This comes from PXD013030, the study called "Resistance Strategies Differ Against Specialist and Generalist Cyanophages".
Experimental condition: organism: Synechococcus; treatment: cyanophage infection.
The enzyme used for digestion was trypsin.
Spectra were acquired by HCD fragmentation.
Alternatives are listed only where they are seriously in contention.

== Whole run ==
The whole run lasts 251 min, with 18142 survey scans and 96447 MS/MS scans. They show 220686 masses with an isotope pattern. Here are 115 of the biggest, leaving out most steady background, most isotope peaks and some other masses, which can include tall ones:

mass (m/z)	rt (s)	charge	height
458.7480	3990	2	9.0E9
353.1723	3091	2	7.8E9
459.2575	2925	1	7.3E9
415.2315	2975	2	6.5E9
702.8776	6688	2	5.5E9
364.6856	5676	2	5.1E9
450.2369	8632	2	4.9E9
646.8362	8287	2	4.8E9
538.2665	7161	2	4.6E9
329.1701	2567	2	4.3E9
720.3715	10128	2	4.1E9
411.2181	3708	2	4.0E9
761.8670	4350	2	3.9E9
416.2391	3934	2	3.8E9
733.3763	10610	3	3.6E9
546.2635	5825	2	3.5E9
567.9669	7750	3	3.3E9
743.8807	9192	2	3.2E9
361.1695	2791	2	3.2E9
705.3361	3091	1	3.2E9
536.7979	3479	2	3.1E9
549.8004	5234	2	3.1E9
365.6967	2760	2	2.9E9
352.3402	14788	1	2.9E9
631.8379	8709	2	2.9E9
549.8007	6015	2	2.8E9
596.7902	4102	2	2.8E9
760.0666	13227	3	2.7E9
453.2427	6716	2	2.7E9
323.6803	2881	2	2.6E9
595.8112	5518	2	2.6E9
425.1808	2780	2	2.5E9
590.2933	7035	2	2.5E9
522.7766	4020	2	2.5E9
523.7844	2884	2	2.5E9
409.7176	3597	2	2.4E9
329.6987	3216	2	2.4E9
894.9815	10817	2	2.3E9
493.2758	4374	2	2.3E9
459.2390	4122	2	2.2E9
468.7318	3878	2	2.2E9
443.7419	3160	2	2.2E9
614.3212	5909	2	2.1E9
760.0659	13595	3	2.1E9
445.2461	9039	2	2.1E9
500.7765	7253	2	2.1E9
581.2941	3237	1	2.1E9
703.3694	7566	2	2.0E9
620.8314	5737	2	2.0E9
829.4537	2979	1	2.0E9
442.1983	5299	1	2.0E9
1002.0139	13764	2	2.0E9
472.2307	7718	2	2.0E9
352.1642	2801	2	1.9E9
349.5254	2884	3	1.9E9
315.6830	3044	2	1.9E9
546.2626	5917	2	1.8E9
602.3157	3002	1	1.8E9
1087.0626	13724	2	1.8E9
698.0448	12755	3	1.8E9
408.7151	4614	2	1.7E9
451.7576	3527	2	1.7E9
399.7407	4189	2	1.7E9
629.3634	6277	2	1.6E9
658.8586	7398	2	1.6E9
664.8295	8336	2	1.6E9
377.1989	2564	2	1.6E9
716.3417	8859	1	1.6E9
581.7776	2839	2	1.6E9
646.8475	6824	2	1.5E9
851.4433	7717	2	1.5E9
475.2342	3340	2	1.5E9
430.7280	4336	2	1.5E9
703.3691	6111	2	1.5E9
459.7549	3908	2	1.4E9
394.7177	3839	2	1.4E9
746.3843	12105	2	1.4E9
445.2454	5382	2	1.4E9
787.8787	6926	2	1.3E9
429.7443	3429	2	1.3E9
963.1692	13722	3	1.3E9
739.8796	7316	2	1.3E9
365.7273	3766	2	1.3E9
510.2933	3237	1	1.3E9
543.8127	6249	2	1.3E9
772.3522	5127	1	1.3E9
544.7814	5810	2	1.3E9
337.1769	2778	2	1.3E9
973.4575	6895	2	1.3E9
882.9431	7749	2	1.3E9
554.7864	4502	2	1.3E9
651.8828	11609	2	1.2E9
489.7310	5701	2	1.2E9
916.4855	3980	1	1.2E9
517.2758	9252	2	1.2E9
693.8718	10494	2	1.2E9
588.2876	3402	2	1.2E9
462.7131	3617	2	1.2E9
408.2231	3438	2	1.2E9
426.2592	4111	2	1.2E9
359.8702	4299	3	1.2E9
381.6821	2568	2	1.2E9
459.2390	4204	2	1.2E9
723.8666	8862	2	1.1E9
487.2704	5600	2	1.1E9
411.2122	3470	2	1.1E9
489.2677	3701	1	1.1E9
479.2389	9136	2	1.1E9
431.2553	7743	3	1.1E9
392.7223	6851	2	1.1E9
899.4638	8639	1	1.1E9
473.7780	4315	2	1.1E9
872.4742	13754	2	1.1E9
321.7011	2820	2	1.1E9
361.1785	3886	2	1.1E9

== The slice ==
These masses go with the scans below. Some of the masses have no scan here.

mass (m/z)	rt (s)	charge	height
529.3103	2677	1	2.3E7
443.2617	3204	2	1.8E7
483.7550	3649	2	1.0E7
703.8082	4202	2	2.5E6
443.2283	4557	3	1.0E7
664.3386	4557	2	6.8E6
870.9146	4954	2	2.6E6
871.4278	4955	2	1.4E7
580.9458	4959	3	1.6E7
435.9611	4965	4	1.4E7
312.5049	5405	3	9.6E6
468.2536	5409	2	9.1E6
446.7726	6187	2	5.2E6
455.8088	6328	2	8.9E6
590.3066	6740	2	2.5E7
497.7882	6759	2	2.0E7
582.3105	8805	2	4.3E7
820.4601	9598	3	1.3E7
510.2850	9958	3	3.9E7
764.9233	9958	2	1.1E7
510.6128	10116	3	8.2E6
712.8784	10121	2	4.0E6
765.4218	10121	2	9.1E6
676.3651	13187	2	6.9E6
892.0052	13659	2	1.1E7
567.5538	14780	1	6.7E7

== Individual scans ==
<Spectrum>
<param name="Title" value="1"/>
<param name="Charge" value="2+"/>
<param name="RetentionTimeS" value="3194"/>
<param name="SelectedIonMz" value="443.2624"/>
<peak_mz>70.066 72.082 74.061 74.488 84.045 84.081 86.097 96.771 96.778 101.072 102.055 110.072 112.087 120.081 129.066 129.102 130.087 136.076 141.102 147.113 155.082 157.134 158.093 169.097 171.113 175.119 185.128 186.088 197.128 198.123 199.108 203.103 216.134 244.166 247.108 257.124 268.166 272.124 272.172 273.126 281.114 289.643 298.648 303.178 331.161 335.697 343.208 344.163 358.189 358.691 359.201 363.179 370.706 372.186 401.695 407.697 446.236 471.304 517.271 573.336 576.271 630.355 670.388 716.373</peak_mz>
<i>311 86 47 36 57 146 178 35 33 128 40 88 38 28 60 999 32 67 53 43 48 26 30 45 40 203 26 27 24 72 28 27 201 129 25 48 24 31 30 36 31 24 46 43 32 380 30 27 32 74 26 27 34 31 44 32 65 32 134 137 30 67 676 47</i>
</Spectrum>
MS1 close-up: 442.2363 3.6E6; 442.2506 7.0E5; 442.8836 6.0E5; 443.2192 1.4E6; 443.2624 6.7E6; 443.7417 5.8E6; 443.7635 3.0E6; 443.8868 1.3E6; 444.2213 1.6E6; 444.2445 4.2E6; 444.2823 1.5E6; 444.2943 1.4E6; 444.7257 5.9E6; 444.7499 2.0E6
Assignment: SKPGLVER
Chance of being right: 0.85
Peak annotations: y1 = 175.119, y5 = 573.336, y6 = 670.388, y6^2 = 335.697, b2 = 216.134, y1-17 = 158.093, b2-18 = 198.123, b2-17 = 199.108, int PG = 155.082, int GL = 171.113, int PGL = 268.166, Imm-P = 70.066, Imm-V = 72.082, Imm-E-18 = 84.045, Imm-K-17 = 84.081, Imm-L/I = 86.097, Imm-E = 102.055, Imm-R-17 = 112.087
Apparently also in the isolation window: AGQIASSPR/2 at m/z 443.74, with b2 = 129.066, b3 = 257.124, y2 = 272.172, y3 = 359.201, y4 = 446.236, y5 = 517.271, y6 = 630.355

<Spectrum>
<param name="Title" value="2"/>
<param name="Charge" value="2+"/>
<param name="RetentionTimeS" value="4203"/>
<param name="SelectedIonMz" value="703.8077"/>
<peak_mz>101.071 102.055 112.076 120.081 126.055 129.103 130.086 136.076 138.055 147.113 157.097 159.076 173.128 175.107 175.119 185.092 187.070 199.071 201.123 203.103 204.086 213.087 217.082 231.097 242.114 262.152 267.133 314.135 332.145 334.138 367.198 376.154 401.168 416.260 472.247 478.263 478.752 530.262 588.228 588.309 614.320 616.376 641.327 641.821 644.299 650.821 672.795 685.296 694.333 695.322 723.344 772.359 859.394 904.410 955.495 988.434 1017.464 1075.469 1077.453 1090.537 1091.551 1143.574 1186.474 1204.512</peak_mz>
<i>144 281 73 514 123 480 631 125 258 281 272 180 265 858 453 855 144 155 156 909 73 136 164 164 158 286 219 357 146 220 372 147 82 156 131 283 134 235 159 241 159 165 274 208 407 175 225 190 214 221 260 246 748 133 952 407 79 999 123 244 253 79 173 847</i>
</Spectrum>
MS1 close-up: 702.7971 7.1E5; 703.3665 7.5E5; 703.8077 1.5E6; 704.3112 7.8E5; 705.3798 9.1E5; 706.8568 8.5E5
Assignment: TTESESQNYGYK
Chance of being right: 0.99
Peak annotations: y1 = 147.113, y3 = 367.198, y4 = 530.262, y5 = 644.299, y6 = 772.359, y7 = 859.394, y8 = 988.434, y9 = 1075.469, y10 = 1204.512, b2 = 203.103, b3 = 332.145, y1-18 = 129.103, y1-17 = 130.086, b2-18 = 185.092, b3-18 = 314.135, b4-18 = 401.168, a2 = 175.107, int ES-18 = 199.071, int TE-18 = 213.087, int ES = 217.082, int TE = 231.097, Imm-Q = 101.071, Imm-E = 102.055, Imm-Y = 136.076

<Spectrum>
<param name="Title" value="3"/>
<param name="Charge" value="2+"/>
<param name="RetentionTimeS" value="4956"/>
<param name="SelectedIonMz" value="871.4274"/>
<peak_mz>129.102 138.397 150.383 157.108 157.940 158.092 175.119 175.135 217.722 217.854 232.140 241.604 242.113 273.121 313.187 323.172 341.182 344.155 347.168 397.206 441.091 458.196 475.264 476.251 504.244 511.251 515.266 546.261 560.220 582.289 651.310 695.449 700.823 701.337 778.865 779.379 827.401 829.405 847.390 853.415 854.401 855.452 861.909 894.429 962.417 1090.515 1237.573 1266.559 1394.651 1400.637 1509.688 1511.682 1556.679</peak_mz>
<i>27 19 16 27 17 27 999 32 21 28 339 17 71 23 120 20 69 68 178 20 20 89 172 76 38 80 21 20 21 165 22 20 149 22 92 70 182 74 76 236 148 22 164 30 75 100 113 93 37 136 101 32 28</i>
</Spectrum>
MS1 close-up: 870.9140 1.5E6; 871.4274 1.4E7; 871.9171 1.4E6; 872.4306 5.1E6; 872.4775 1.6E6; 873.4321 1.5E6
Assignment: SPGVYFKDEQDKN(deam)GR isolated at M+1
Chance of being right: 0.90
Peak annotations: y1 = 175.119, y2 = 232.140, y3 = 347.168, y4 = 475.264, y7 = 847.390, y8 = 962.417, y9 = 1090.515, y10 = 1237.573, y11 = 1400.637, y11^2 = 700.823, y13^2 = 778.865, y14^2 = 827.401, b3 = 242.113, b4 = 341.182, b5 = 504.244, b6 = 651.310, b8 = 894.429, b11 = 1266.559, b12 = 1394.651, b13 = 1509.688, y1-18 = 157.108, y1-17 = 158.092, b4-18 = 323.172, a4 = 313.187, a5 = 476.251, p-18^2 = 861.909

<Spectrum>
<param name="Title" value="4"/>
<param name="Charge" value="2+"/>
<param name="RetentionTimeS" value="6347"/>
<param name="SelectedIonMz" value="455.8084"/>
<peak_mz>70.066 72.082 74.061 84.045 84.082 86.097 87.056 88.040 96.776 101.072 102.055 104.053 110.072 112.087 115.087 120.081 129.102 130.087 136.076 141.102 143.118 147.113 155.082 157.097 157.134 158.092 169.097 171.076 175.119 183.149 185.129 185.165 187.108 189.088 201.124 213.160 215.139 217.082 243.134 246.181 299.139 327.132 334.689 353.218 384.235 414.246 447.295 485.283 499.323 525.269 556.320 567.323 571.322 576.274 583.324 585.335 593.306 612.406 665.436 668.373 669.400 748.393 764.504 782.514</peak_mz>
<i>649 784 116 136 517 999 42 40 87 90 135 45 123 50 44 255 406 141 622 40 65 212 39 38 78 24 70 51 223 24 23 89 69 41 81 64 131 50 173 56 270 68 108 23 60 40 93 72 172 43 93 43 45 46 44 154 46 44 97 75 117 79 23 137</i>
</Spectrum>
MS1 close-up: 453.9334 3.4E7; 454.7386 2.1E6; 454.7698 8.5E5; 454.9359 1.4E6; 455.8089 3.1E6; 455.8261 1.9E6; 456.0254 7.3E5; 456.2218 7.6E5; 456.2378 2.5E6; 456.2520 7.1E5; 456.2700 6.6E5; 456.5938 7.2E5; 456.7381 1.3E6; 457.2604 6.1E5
Assignment: KGLLPGVVK
Chance of being right: 0.70
Peak annotations: y1 = 147.113, y2 = 246.181, y5 = 499.323, y6 = 612.406, y8 = 782.514, b7 = 665.436, b8 = 764.504, y1-18 = 129.102, y1-17 = 130.087, b2-17 = 169.097, p-17^2 = 447.295, int PGVV = 353.218, Imm-P = 70.066, Imm-V = 72.082, Imm-K-17 = 84.082, Imm-L/I = 86.097

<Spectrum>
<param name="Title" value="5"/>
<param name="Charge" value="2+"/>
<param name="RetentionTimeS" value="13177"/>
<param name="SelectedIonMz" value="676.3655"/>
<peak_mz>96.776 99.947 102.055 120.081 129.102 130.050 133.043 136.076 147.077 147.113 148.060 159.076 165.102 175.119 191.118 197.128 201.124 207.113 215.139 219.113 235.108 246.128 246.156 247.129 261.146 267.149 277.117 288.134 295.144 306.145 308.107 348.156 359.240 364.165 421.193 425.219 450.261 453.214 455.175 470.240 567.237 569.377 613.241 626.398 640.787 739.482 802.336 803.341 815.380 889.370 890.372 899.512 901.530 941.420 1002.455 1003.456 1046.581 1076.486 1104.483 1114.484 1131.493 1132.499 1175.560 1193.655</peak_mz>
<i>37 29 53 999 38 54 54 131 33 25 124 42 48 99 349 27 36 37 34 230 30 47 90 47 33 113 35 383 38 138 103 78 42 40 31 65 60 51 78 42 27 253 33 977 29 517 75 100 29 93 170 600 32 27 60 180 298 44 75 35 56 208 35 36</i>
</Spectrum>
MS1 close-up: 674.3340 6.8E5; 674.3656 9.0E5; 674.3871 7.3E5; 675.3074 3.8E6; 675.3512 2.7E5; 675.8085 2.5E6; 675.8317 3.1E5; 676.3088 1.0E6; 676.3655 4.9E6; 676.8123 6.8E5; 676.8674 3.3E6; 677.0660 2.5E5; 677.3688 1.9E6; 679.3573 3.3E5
Assignment: ASFFC(cam)IGPLLAR
Chance of being right: 0.99
Peak annotations: y1 = 175.119, y2 = 246.156, y3 = 359.240, y5 = 569.377, y6 = 626.398, y7 = 739.482, y8 = 899.512, y8^2 = 450.261, y9 = 1046.581, y10 = 1193.655, b2 = 159.076, b3 = 306.145, b4 = 453.214, b5 = 613.241, b3-18 = 288.134, a4 = 425.219, int SF-28 = 207.113, int SF = 235.108, int FF-28 = 267.149, int FF = 295.144, int FC(cam) = 308.107, int FC(cam)I = 421.193, int FFC(cam) = 455.175, Imm-F = 120.081, Imm-C(cam) = 133.043

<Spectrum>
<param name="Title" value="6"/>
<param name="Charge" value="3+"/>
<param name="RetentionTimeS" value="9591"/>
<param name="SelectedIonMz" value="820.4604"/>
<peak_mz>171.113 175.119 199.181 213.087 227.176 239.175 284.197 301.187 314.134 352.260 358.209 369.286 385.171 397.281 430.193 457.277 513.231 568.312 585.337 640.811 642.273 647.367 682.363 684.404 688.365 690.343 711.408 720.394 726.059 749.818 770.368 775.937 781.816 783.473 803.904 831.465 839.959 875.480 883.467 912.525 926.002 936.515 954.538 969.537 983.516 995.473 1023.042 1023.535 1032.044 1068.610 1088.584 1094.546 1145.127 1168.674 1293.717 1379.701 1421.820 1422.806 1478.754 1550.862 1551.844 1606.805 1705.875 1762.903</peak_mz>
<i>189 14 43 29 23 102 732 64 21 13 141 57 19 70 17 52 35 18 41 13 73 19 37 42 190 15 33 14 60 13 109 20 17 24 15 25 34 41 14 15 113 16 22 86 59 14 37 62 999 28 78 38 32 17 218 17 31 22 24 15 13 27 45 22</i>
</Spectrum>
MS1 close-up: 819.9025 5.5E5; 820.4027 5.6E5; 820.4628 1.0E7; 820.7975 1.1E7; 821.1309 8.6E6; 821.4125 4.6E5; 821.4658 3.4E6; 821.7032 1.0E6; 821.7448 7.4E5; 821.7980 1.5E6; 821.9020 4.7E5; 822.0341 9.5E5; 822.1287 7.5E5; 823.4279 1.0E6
Assignment: GILLPDTAKEKPQVGEVVQVGPGK
Chance of being right: 0.90
Peak annotations: y3 = 301.187, y4 = 358.209, y5 = 457.277, y6 = 585.337, y7 = 684.404, y8 = 783.473, y9 = 912.525, y10 = 969.537, y11 = 1068.610, y13 = 1293.717, y13^2 = 647.367, y14 = 1421.820, y14^2 = 711.408, y15 = 1550.862, y15^2 = 775.937, y17^2 = 875.480, y18^2 = 926.002, y19^2 = 983.516, y20^2 = 1032.044, y21^2 = 1088.584, y22^2 = 1145.127, b2 = 171.113, b3 = 284.197, b4 = 397.281, y6-17 = 568.312, y16-17^2 = 831.465, y20-18^2 = 1023.042, y20-17^2 = 1023.535, a4 = 369.286, int IL-28 = 199.181, int PD = 213.087, int IL = 227.176, int PDT = 314.134, int PDTA = 385.171

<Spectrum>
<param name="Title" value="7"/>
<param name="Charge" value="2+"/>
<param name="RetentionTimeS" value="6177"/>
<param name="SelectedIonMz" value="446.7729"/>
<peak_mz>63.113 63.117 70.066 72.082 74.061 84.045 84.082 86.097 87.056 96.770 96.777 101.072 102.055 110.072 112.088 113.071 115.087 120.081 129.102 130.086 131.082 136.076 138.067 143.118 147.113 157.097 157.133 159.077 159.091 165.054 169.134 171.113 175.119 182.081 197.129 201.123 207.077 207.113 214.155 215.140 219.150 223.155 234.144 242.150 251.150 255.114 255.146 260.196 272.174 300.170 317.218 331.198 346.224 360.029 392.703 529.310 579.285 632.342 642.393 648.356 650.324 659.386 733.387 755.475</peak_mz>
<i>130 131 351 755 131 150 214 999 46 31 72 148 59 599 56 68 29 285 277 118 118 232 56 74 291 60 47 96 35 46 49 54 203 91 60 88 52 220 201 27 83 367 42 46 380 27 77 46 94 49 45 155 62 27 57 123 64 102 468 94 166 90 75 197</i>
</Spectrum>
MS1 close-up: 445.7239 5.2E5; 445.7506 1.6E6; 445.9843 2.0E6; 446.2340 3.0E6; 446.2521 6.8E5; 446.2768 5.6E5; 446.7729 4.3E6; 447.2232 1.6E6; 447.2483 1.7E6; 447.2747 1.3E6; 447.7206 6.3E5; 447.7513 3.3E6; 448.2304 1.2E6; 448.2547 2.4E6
Assignment: HLLSGLPR
Chance of being right: 0.98
Peak annotations: y1 = 175.119, y2 = 272.174, y5 = 529.310, y6 = 642.393, y7 = 755.475, b2 = 251.150, y2-17 = 255.146, b3-18 = 346.224, a2 = 223.155, int GL-28 = 143.118, int GL = 171.113, int LS = 201.123, Imm-P = 70.066, Imm-L/I = 86.097, Imm-H = 110.072, Imm-R-17 = 112.088

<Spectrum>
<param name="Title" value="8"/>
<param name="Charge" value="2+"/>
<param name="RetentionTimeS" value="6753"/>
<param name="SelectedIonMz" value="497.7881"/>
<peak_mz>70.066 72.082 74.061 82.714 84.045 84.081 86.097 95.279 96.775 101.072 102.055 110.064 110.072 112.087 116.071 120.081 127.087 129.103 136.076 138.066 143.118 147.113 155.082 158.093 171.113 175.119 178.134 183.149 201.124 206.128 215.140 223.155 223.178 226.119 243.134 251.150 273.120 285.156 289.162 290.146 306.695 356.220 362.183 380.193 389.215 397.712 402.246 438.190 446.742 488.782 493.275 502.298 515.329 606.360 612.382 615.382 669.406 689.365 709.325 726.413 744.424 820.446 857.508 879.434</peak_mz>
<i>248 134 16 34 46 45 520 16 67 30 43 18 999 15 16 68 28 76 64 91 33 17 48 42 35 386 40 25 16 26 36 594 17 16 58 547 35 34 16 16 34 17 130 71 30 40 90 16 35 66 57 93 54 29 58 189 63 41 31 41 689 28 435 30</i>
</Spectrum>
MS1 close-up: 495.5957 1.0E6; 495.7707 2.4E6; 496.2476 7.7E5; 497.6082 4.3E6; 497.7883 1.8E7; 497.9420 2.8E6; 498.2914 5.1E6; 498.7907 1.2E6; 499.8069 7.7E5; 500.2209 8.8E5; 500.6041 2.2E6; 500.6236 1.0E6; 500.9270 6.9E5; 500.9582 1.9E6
Assignment: HLEILVDR
Chance of being right: 0.99
Peak annotations: y1 = 175.119, y2 = 290.146, y3 = 389.215, y4 = 502.298, y5 = 615.382, y6 = 744.424, y7 = 857.508, b2 = 251.150, b3 = 380.193, b4 = 493.275, b5 = 606.360, y1-17 = 158.093, y2-17 = 273.120, y6-18 = 726.413, b3-18 = 362.183, a2 = 223.155, p-18^2 = 488.782, int LE-28 = 215.140, int LE = 243.134, int LEI = 356.220, Imm-V = 72.082, Imm-E-18 = 84.045, Imm-L/I = 86.097, Imm-E = 102.055, Imm-H = 110.072, Imm-R-17 = 112.087

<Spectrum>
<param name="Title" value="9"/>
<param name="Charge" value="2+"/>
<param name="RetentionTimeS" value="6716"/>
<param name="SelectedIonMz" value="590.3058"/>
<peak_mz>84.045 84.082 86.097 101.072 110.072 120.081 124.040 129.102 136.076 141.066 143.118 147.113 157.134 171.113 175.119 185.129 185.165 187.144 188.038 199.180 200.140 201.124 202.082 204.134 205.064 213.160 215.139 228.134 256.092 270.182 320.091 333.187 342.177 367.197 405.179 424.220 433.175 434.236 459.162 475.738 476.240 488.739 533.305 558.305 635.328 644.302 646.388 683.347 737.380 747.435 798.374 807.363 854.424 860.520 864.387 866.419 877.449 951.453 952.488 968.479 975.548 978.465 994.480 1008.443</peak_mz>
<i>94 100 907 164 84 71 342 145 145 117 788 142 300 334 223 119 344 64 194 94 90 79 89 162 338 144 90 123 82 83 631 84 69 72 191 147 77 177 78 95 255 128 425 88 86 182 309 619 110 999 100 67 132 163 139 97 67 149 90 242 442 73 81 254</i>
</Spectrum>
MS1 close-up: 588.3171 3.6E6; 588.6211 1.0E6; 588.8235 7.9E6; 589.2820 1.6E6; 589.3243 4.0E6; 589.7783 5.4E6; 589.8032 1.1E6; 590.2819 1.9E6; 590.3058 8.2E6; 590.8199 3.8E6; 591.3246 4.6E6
Assignment: GM(ox)DITIVTSAR
Chance of being right: 0.99
Peak annotations: y1 = 175.119, y3 = 333.187, y4 = 434.236, y5 = 533.305, y6 = 646.388, y7 = 747.435, y8 = 860.520, y9 = 975.548, b2 = 205.064, b3 = 320.091, b4 = 433.175, b2-64 = 141.066, b3-64 = 256.092, a4 = 405.179, p-64^2 = 558.305, Imm-L/I = 86.097

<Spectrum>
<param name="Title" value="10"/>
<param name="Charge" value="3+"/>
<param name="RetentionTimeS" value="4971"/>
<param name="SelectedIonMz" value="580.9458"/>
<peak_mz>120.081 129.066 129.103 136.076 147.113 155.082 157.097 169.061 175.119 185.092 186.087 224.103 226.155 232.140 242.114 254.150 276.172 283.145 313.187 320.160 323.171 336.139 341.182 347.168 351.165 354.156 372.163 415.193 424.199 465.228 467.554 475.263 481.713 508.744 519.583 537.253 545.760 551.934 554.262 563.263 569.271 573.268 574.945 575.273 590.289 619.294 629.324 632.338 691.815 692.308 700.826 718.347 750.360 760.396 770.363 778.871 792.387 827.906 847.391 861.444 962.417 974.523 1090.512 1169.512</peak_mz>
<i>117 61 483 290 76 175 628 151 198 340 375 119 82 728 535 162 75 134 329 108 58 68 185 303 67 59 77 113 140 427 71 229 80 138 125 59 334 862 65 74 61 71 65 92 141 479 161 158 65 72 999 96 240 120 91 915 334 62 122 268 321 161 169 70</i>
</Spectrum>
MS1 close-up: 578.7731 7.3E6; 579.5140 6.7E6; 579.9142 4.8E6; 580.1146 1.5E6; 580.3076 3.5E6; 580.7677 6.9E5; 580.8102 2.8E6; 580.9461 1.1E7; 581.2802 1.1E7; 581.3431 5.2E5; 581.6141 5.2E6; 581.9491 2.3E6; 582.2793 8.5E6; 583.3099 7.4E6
Assignment: SPGVYFKDEQDKN(deam)GR
Chance of being right: 0.99
Peak annotations: y1 = 175.119, y2 = 232.140, y3 = 347.168, y4 = 475.263, y5 = 590.289, y6 = 718.347, y7 = 847.391, y7^2 = 424.199, y8 = 962.417, y8^2 = 481.713, y9 = 1090.512, y9^2 = 545.760, y10^2 = 619.294, y11^2 = 700.826, y12^2 = 750.360, y13^2 = 778.871, y13^3 = 519.583, y14^3 = 551.934, b2 = 185.092, b3 = 242.114, b4 = 341.182, y5-17 = 573.268, y6-17^2 = 351.165, y7-18^2 = 415.193, y11-18^2 = 691.815, y11-17^2 = 692.308, y13-17^2 = 770.363, b3-18 = 224.103, b4-18 = 323.171, a2 = 157.097, a4 = 313.187, p-18^3 = 574.945, p-17^3 = 575.273, int PG = 155.082, int PGV = 254.150, int FK = 276.172, int GVY = 320.160, int YFKD = 554.262, Imm-F = 120.081, Imm-Y = 136.076

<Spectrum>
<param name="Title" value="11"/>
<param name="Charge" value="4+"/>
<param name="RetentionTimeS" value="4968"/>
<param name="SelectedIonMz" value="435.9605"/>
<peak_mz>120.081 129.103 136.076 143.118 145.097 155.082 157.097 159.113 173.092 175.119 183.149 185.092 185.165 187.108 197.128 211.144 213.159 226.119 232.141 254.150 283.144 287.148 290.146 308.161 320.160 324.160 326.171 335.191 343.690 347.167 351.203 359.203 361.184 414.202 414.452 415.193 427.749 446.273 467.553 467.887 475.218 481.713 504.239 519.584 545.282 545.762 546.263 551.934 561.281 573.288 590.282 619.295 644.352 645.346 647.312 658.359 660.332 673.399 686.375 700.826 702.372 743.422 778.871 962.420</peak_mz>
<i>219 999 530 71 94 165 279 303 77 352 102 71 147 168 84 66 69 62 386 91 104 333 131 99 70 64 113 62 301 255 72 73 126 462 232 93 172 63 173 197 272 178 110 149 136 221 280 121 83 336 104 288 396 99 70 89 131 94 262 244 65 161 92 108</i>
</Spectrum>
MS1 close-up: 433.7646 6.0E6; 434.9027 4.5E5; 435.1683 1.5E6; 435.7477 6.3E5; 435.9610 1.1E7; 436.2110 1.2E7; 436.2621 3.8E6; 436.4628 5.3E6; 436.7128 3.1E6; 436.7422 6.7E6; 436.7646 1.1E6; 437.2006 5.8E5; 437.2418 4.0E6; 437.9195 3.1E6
The same neutral mass as scan 10, at another charge and at about the same time. Recurring here: scan 10's y8, y8^2, y9^2, y10^2, y11^2, y13^2, y13^3 and y14^3.
Assignment: SPGVYFKDEQDKN(deam)GR
Chance of being right: 0.99
Peak annotations: y1 = 175.119, y2 = 232.141, y3 = 347.167, y8 = 962.420, y8^2 = 481.713, y9^2 = 545.762, y10^2 = 619.295, y11^2 = 700.826, y11^3 = 467.553, y13^2 = 778.871, y13^3 = 519.584, y14^3 = 551.934, y14^4 = 414.202, b2 = 185.092, y7-18^2 = 415.193, a2 = 157.097, int PGV = 254.150, int GVY = 320.160, Imm-F = 120.081, Imm-Y = 136.076, y14^4 iso1 = 414.452, y11^3 iso1 = 467.887, y9^2 iso1 = 546.263

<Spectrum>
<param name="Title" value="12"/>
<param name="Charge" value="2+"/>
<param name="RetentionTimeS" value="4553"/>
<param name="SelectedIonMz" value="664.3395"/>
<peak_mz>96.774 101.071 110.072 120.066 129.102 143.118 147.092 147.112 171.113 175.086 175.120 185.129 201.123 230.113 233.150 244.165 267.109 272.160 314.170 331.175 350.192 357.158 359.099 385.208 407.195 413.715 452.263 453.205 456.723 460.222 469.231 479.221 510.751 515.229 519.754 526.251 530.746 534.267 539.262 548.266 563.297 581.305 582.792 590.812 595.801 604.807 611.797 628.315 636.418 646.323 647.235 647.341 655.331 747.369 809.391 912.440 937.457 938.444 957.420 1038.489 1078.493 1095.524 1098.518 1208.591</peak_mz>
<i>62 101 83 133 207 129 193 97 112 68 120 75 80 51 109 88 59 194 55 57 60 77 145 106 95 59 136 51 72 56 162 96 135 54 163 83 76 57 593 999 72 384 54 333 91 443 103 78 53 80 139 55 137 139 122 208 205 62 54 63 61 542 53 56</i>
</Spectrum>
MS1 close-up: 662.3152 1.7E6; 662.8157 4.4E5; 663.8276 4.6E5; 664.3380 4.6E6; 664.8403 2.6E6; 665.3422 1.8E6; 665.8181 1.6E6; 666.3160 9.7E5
Assignment: KSVHEPMQTGIT
Chance of being right: 0.99
Peak annotations: y1 = 120.066, y2 = 233.150, y7 = 747.369, b4 = 452.263, b5 = 581.305, b7 = 809.391, b8 = 937.457, b8^2 = 469.231, b9^2 = 519.754, b10 = 1095.524, b10^2 = 548.266, b11^2 = 604.807, y3-18 = 272.160, b5-18 = 563.297, b8-18^2 = 460.222, b9-18^2 = 510.751, b10-17 = 1078.493, b10-18^2 = 539.262, b11-18^2 = 595.801, p-18^2 = 655.331, int GI-28 = 143.118, int GI = 171.113, int QT = 230.113, int HE = 267.109, int PMQ = 357.158, int SVHE = 453.205, int PMQTG = 515.229, int PMQTGI = 628.315, Imm-Q = 101.071, Imm-H = 110.072

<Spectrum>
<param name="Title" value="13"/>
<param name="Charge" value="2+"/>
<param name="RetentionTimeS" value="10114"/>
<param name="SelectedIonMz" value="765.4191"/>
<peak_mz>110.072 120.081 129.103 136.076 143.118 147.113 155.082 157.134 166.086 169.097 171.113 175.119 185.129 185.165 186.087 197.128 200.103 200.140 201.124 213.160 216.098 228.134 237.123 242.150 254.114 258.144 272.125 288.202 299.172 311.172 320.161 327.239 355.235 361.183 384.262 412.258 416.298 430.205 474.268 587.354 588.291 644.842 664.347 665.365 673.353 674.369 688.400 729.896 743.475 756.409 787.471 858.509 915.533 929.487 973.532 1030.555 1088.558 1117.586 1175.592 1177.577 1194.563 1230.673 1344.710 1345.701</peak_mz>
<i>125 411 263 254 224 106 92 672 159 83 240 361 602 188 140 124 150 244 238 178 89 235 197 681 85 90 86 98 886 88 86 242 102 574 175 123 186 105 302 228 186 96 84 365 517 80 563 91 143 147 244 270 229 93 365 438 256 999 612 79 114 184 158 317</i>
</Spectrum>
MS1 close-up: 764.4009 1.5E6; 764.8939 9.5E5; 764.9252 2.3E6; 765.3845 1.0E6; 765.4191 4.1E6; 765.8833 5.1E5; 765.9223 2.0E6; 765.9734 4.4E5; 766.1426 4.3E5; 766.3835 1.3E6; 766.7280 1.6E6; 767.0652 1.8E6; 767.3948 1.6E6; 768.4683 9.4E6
Assignment: AIGLSDN(deam)DVLDKLR
Chance of being right: 0.99
Peak annotations: y1 = 175.119, y2 = 288.202, y3 = 416.298, y6 = 743.475, y7 = 858.509, y8 = 973.532, y9 = 1088.558, y10 = 1175.592, y11^2 = 644.842, y12 = 1345.701, y12^2 = 673.353, y13^2 = 729.896, b2 = 185.129, b3 = 242.150, b4 = 355.235, y12-18^2 = 664.347, a2 = 157.134, a4 = 327.239, p-18^2 = 756.409, int GLS = 258.144

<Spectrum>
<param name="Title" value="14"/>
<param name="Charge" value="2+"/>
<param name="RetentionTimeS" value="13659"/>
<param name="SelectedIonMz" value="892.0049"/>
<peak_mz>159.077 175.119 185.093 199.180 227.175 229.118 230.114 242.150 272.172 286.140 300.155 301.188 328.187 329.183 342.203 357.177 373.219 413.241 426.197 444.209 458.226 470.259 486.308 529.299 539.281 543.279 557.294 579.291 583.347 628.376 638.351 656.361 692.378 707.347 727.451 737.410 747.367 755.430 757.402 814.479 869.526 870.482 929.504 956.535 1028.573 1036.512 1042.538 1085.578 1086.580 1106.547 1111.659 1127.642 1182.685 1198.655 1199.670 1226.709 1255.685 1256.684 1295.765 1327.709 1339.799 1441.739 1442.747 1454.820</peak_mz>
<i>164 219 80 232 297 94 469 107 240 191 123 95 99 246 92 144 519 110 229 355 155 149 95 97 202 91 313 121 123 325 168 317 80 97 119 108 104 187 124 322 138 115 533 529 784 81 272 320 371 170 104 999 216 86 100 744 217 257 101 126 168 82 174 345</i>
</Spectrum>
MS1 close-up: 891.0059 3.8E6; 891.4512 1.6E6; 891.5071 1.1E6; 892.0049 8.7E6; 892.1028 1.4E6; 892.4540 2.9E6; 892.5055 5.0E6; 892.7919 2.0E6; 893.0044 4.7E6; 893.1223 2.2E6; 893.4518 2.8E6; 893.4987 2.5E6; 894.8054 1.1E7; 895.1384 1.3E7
Assignment: SAAVDIVVVDSVAALTPR
Chance of being right: 0.99
Peak annotations: y1 = 175.119, y2 = 272.172, y3 = 373.219, y4 = 486.308, y6 = 628.376, y7 = 727.451, y8 = 814.479, y9 = 929.504, y10 = 1028.573, y11 = 1127.642, y12 = 1226.709, y13 = 1339.799, y14 = 1454.820, b2 = 159.077, b3 = 230.114, b4 = 329.183, b5 = 444.209, b6 = 557.294, b7 = 656.361, b8 = 755.430, b5-18 = 426.197, b6-18 = 539.281, b7-18 = 638.351, a4 = 301.188, a6 = 529.299, int DI = 229.118, int AAV = 242.150, int AVD = 286.140, int VDI = 328.187, int AAVD = 357.177, int VVVD = 413.241

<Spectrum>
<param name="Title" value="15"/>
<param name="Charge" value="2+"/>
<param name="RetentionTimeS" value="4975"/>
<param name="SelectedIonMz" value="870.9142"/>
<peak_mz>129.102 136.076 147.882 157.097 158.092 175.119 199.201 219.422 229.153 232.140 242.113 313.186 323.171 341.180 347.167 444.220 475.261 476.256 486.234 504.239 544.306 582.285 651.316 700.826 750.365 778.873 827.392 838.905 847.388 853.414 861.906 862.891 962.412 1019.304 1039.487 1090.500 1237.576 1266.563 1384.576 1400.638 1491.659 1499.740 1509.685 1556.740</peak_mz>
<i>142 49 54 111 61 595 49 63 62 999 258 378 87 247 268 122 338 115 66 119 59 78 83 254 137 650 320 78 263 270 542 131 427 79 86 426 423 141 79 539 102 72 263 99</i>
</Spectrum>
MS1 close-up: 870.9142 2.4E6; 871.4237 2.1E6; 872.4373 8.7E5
Same neutral mass as scan 11, in a different charge state and at about the same time. Shared peaks include scan 11's y1, y2, y3, y8, y11^2 and y13^2.
Assignment: SPGVYFKDEQDKN(deam)GR
Chance of being right: 0.99
Peak annotations: y1 = 175.119, y2 = 232.140, y3 = 347.167, y4 = 475.261, y7 = 847.388, y8 = 962.412, y9 = 1090.500, y10 = 1237.576, y11 = 1400.638, y11^2 = 700.826, y12^2 = 750.365, y13 = 1556.740, y13^2 = 778.873, y14^2 = 827.392, b3 = 242.113, b4 = 341.180, b5 = 504.239, b6 = 651.316, b11 = 1266.563, b13 = 1509.685, y1-17 = 158.092, b4-18 = 323.171, b5-18 = 486.234, b13-18 = 1491.659, a2 = 157.097, a4 = 313.186, p-18^2 = 861.906, Imm-Y = 136.076

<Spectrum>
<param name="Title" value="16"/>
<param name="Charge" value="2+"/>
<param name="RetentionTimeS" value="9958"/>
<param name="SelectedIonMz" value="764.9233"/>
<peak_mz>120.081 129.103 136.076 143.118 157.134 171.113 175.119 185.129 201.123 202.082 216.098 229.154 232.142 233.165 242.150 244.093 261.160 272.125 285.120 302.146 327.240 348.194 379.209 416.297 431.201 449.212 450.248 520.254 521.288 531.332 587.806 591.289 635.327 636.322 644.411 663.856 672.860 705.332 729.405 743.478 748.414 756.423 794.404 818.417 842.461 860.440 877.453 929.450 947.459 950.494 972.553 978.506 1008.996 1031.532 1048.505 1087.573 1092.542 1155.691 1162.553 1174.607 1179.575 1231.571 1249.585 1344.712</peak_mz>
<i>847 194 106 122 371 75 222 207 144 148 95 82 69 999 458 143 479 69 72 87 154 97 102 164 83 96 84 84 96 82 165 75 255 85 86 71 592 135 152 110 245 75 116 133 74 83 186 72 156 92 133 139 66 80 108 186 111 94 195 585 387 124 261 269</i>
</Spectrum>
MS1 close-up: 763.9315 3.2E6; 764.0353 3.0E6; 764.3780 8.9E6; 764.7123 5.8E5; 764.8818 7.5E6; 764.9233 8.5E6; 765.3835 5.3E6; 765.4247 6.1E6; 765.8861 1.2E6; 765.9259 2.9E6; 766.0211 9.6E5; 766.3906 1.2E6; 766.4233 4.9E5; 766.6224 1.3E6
Relative to scan 13, this peptide measures about 0.99 Da lighter. Shared peaks include scan 13's b2, b3, y1, y3 and y6. Shifted by that mass, divided by the ion's charge: scan 13's y8 to 972.553, y9 to 1087.573, y10 to 1174.607, y12 to 1344.712, y12^2 to 672.860.
Assignment: AIGLSDNDVLDKLR
Chance of being right: 0.99
Peak annotations: y1 = 175.119, y3 = 416.297, y5 = 644.411, y6 = 743.478, y8 = 972.553, y9 = 1087.573, y10 = 1174.607, y10^2 = 587.806, y12 = 1344.712, y12^2 = 672.860, y13^2 = 729.405, b2 = 185.129, b3 = 242.150, y12-18^2 = 663.856, a2 = 157.134

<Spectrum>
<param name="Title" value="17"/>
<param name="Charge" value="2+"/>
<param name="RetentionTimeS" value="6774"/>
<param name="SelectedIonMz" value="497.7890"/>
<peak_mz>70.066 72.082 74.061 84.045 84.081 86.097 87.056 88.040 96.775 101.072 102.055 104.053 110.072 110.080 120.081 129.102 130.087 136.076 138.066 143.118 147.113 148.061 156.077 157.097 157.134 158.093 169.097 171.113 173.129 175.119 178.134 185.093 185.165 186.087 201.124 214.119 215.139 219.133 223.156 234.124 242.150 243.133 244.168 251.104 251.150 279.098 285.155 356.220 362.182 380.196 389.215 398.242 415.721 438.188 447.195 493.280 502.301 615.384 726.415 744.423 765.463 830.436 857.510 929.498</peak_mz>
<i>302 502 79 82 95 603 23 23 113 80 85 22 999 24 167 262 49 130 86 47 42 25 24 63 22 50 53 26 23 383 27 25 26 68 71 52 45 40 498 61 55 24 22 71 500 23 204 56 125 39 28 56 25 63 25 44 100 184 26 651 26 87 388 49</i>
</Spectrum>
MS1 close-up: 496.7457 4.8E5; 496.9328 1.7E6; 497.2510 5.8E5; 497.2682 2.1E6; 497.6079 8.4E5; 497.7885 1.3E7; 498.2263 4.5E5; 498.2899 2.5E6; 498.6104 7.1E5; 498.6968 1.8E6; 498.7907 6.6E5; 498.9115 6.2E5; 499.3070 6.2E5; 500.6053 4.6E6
Same precursor as scan 8 and at about the same time. Shared peaks include that scan's b3, b4, y1, y3, y4, y5, y6 and y7.
Assignment: HLEILVDR
Chance of being right: 0.99
Peak annotations: y1 = 175.119, y3 = 389.215, y4 = 502.301, y5 = 615.384, y6 = 744.423, y7 = 857.510, b2 = 251.150, b3 = 380.196, b4 = 493.280, y1-17 = 158.093, y6-18 = 726.415, b3-18 = 362.182, a2 = 223.156, int LE-28 = 215.139, int LE = 243.133, int LEI = 356.220, Imm-V = 72.082, Imm-E-18 = 84.045, Imm-L/I = 86.097, Imm-D = 88.040, Imm-E = 102.055, Imm-H = 110.072

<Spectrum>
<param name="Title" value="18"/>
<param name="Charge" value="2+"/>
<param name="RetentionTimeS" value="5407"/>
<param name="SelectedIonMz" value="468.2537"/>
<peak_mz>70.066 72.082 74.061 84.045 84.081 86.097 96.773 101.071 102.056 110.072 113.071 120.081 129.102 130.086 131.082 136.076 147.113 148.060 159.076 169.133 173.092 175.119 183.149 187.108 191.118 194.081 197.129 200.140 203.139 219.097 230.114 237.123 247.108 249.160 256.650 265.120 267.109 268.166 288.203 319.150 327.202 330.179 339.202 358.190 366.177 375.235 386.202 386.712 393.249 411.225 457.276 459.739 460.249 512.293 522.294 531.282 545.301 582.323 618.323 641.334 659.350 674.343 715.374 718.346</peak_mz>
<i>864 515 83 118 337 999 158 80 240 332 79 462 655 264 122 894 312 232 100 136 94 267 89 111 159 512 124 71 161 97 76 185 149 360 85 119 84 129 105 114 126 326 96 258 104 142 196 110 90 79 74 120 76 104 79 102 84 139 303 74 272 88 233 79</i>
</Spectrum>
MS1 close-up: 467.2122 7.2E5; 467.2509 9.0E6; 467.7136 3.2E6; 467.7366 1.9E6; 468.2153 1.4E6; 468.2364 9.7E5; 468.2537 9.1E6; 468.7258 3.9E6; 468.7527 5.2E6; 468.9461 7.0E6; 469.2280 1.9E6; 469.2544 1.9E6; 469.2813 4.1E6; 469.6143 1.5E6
Assignment: YLHEVFK
Chance of being right: 0.60
Peak annotations: y1 = 147.113, y3 = 393.249, y4 = 522.294, y5 = 659.350, y5^2 = 330.179, y1-18 = 129.102, y1-17 = 130.086, y5-18 = 641.334, a2 = 249.160, p-17^2 = 459.739, int HEV = 366.177, Imm-V = 72.082, Imm-E-18 = 84.045, Imm-K-17 = 84.081, Imm-L/I = 86.097, Imm-E = 102.056, Imm-H = 110.072, Imm-F = 120.081, Imm-Y = 136.076

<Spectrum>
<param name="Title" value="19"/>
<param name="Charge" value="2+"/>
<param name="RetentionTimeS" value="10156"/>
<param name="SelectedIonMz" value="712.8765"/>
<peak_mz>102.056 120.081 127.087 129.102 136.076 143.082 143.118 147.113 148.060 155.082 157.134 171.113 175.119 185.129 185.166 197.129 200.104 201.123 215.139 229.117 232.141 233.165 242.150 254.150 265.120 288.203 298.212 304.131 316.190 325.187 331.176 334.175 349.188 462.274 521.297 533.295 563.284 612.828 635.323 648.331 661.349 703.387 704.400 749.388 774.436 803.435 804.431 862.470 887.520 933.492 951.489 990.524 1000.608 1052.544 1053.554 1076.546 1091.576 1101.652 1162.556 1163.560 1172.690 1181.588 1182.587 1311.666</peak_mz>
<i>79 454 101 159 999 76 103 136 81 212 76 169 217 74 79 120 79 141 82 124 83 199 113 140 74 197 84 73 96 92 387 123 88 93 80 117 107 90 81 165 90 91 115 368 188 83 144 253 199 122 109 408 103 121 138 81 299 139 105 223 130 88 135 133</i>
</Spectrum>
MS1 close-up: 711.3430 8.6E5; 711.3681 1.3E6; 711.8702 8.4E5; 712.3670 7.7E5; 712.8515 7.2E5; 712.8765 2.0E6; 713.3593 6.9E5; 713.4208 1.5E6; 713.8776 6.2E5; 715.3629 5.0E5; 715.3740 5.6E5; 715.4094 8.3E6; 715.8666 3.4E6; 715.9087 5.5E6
Assignment: LGYTAAVTGELW(ox)K
Chance of being right: 0.90
Peak annotations: y1 = 147.113, y2 = 349.188, y3 = 462.274, y5 = 648.331, y6 = 749.388, y9 = 990.524, y10 = 1091.576, y12 = 1311.666, b2 = 171.113, b3 = 334.175, b11 = 1076.546, y1-18 = 129.102, y2-18 = 331.176, a2 = 143.118, int AAV = 242.150, Imm-E = 102.056, Imm-Y = 136.076

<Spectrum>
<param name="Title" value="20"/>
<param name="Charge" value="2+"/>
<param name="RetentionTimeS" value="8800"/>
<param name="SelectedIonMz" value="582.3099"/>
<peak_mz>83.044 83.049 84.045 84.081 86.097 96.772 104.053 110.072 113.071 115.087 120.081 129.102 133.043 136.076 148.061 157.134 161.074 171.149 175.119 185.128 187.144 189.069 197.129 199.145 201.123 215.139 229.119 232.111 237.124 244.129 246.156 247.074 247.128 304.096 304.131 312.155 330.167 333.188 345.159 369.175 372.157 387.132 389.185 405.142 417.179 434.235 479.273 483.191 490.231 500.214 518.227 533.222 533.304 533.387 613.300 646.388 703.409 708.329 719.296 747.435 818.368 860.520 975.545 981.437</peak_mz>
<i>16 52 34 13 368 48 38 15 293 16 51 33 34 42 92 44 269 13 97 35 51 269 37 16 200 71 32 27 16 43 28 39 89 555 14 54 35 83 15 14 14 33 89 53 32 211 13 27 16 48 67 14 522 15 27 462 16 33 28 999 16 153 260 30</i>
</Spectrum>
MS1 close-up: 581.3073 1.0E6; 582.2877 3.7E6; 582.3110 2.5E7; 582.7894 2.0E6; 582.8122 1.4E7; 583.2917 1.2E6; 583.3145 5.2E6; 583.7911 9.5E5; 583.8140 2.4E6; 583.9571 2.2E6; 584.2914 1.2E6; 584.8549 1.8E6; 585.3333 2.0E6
Relative to scan 9, this peptide measures about 15.99 Da lighter. Shared peaks include scan 9's y1, y3, y4, y5, y6, y7, y8 and y9. Moved by the same mass: that scan's b2 to 189.069, b3 to 304.096, b4 to 417.179.
Assignment: GMDITIVTSAR
Chance of being right: 0.99
Peak annotations: y1 = 175.119, y2 = 246.156, y3 = 333.188, y4 = 434.235, y5 = 533.304, y6 = 646.388, y7 = 747.435, y8 = 860.520, y9 = 975.545, b2 = 189.069, b3 = 304.096, b4 = 417.179, b5 = 518.227, y9-18^2 = 479.273, b5-18 = 500.214, b6-18 = 613.300, a2 = 161.074, a4 = 389.185, a5 = 490.231, int IT-28 = 187.144, int IT-18 = 197.129, int VT = 201.123, int IT = 215.139, int DI = 229.119, int MD = 247.074, int DIT-18 = 312.155, int DIT = 330.167, Imm-L/I = 86.097, Imm-M = 104.053

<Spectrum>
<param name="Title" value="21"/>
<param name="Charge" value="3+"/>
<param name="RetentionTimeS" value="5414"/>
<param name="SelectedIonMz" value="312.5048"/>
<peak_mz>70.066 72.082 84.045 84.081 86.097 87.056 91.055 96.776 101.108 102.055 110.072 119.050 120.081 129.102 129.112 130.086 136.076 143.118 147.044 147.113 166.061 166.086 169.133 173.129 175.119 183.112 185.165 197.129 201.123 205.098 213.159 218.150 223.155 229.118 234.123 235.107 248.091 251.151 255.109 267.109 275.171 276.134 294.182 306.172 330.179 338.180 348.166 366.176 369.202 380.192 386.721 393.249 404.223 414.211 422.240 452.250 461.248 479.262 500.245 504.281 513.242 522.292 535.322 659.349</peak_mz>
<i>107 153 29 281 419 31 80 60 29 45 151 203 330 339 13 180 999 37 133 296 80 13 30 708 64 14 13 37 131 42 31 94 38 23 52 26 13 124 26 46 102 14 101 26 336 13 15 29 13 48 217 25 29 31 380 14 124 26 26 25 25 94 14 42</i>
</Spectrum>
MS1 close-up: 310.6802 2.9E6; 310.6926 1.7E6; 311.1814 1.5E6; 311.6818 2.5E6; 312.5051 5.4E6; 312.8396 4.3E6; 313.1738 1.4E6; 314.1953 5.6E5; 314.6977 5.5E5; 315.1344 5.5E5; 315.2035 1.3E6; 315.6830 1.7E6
Assignment: YLHEVFK
Chance of being right: 0.99
Peak annotations: y1 = 147.113, y2 = 294.182, y3 = 393.249, y3^2 = 197.129, y4 = 522.292, y5 = 659.349, y5^2 = 330.179, y6^2 = 386.721, b3 = 414.211, y1-18 = 129.102, y1-17 = 130.086, y4-18 = 504.281, int EV-28 = 201.123, int LH-28 = 223.155, int EV = 229.118, int LH = 251.151, int HE = 267.109, int HEV-18 = 348.166, int HEV = 366.176, int LHE = 380.192, int LHEV = 479.262, int HEVF = 513.242, Imm-V = 72.082, Imm-E-18 = 84.045, Imm-K-17 = 84.081, Imm-L/I = 86.097, Imm-K = 101.108, Imm-E = 102.055, Imm-H = 110.072, Imm-F = 120.081, Imm-Y = 136.076

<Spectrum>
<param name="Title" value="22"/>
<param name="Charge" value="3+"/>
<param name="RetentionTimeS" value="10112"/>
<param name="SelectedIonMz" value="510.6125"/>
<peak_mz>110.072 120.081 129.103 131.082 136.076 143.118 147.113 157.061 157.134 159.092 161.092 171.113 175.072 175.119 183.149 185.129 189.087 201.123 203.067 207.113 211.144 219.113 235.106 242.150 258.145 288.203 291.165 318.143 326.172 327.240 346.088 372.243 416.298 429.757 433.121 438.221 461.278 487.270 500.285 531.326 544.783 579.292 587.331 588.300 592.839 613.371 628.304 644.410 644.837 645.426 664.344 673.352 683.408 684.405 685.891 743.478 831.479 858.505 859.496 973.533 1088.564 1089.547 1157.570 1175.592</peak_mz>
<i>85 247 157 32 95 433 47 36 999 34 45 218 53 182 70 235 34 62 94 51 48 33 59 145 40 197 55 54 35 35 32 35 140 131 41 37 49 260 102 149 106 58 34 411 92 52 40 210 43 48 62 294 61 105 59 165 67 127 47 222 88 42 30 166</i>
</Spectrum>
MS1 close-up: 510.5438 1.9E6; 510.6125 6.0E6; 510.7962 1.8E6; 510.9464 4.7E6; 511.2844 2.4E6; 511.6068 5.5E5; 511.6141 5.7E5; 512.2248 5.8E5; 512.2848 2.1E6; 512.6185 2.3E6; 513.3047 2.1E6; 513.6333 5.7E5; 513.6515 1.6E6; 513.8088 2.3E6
Same neutral mass as scan 13, in a different charge state and at about the same time. Recurring here: that scan's y3, y6, y7, y8, y9, y10, y11^2 and y12^2.
Assignment: AIGLSDN(deam)DVLDKLR
Chance of being right: 0.99
Peak annotations: y1 = 175.119, y2 = 288.203, y3 = 416.298, y4 = 531.326, y5 = 644.410, y6 = 743.478, y6^2 = 372.243, y7 = 858.505, y7^2 = 429.757, y8 = 973.533, y8^2 = 487.270, y9 = 1088.564, y9^2 = 544.783, y10 = 1175.592, y10^2 = 588.300, y11^2 = 644.837, y12^2 = 673.352, b2 = 185.129, b3 = 242.150, y10-18 = 1157.570, y10-18^2 = 579.292, y12-18^2 = 664.344, a2 = 157.134, int IG-28 = 143.118, int IG = 171.113, int SD-28 = 175.072, int LS = 201.123, int SD = 203.067, int GLS = 258.145, int DN(deam)D = 346.088, int SDN(deam)D = 433.121

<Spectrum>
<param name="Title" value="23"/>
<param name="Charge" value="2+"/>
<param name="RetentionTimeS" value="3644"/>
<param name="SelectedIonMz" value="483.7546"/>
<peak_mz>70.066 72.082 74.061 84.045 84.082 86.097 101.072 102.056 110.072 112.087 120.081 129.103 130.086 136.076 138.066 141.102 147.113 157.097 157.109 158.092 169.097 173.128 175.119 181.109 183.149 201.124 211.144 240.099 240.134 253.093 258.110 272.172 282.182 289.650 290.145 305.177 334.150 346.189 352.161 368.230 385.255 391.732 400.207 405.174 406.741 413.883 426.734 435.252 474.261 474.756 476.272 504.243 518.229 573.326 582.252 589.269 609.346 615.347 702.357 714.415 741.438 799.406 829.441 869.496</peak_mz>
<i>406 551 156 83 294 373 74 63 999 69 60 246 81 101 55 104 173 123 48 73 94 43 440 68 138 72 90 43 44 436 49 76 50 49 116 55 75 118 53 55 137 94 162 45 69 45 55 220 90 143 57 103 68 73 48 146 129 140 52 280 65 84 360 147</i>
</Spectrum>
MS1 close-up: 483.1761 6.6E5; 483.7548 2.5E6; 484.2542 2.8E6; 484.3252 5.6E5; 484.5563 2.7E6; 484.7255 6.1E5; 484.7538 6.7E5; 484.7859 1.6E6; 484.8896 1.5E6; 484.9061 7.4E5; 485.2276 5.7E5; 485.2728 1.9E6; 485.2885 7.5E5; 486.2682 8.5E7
Assignment: HDVTEPIR
Chance of being right: 0.99
Peak annotations: y1 = 175.119, y3 = 385.255, y5 = 615.347, y6 = 714.415, y7 = 829.441, b2 = 253.093, b3 = 352.161, b5 = 582.252, y1-18 = 157.109, y1-17 = 158.092, y3-17 = 368.230, b3-18 = 334.150, int VT-28 = 173.128, int PI-28 = 183.149, int VT = 201.124, int PI = 211.144, Imm-P = 70.066, Imm-V = 72.082, Imm-T = 74.061, Imm-E-18 = 84.045, Imm-L/I = 86.097, Imm-E = 102.056, Imm-H = 110.072, Imm-R-17 = 112.087

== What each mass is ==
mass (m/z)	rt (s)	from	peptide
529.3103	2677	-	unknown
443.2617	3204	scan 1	SKPGLVER
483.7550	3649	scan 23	HDVTEPIR
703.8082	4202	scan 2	TTESESQNYGYK
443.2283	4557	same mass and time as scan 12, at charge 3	KSVHEPMQTGIT
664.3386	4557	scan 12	KSVHEPMQTGIT
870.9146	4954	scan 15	SPGVYFKDEQDKN(deam)GR
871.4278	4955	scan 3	SPGVYFKDEQDKN(deam)GR isolated at M+1
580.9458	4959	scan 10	SPGVYFKDEQDKN(deam)GR
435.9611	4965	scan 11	SPGVYFKDEQDKN(deam)GR
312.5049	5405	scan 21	YLHEVFK
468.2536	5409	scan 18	YLHEVFK (uncertain)
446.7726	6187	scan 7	HLLSGLPR
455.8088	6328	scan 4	KGLLPGVVK (uncertain)
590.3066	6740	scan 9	GM(ox)DITIVTSAR
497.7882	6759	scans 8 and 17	HLEILVDR
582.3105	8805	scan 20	GMDITIVTSAR
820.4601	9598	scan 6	GILLPDTAKEKPQVGEVVQVGPGK
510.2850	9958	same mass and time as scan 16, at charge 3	AIGLSDNDVLDKLR
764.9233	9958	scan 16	AIGLSDNDVLDKLR
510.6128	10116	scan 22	AIGLSDN(deam)DVLDKLR
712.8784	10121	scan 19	LGYTAAVTGELW(ox)K
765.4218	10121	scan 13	AIGLSDN(deam)DVLDKLR
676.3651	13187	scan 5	ASFFC(cam)IGPLLAR
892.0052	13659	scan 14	SAAVDIVVVDSVAALTPR
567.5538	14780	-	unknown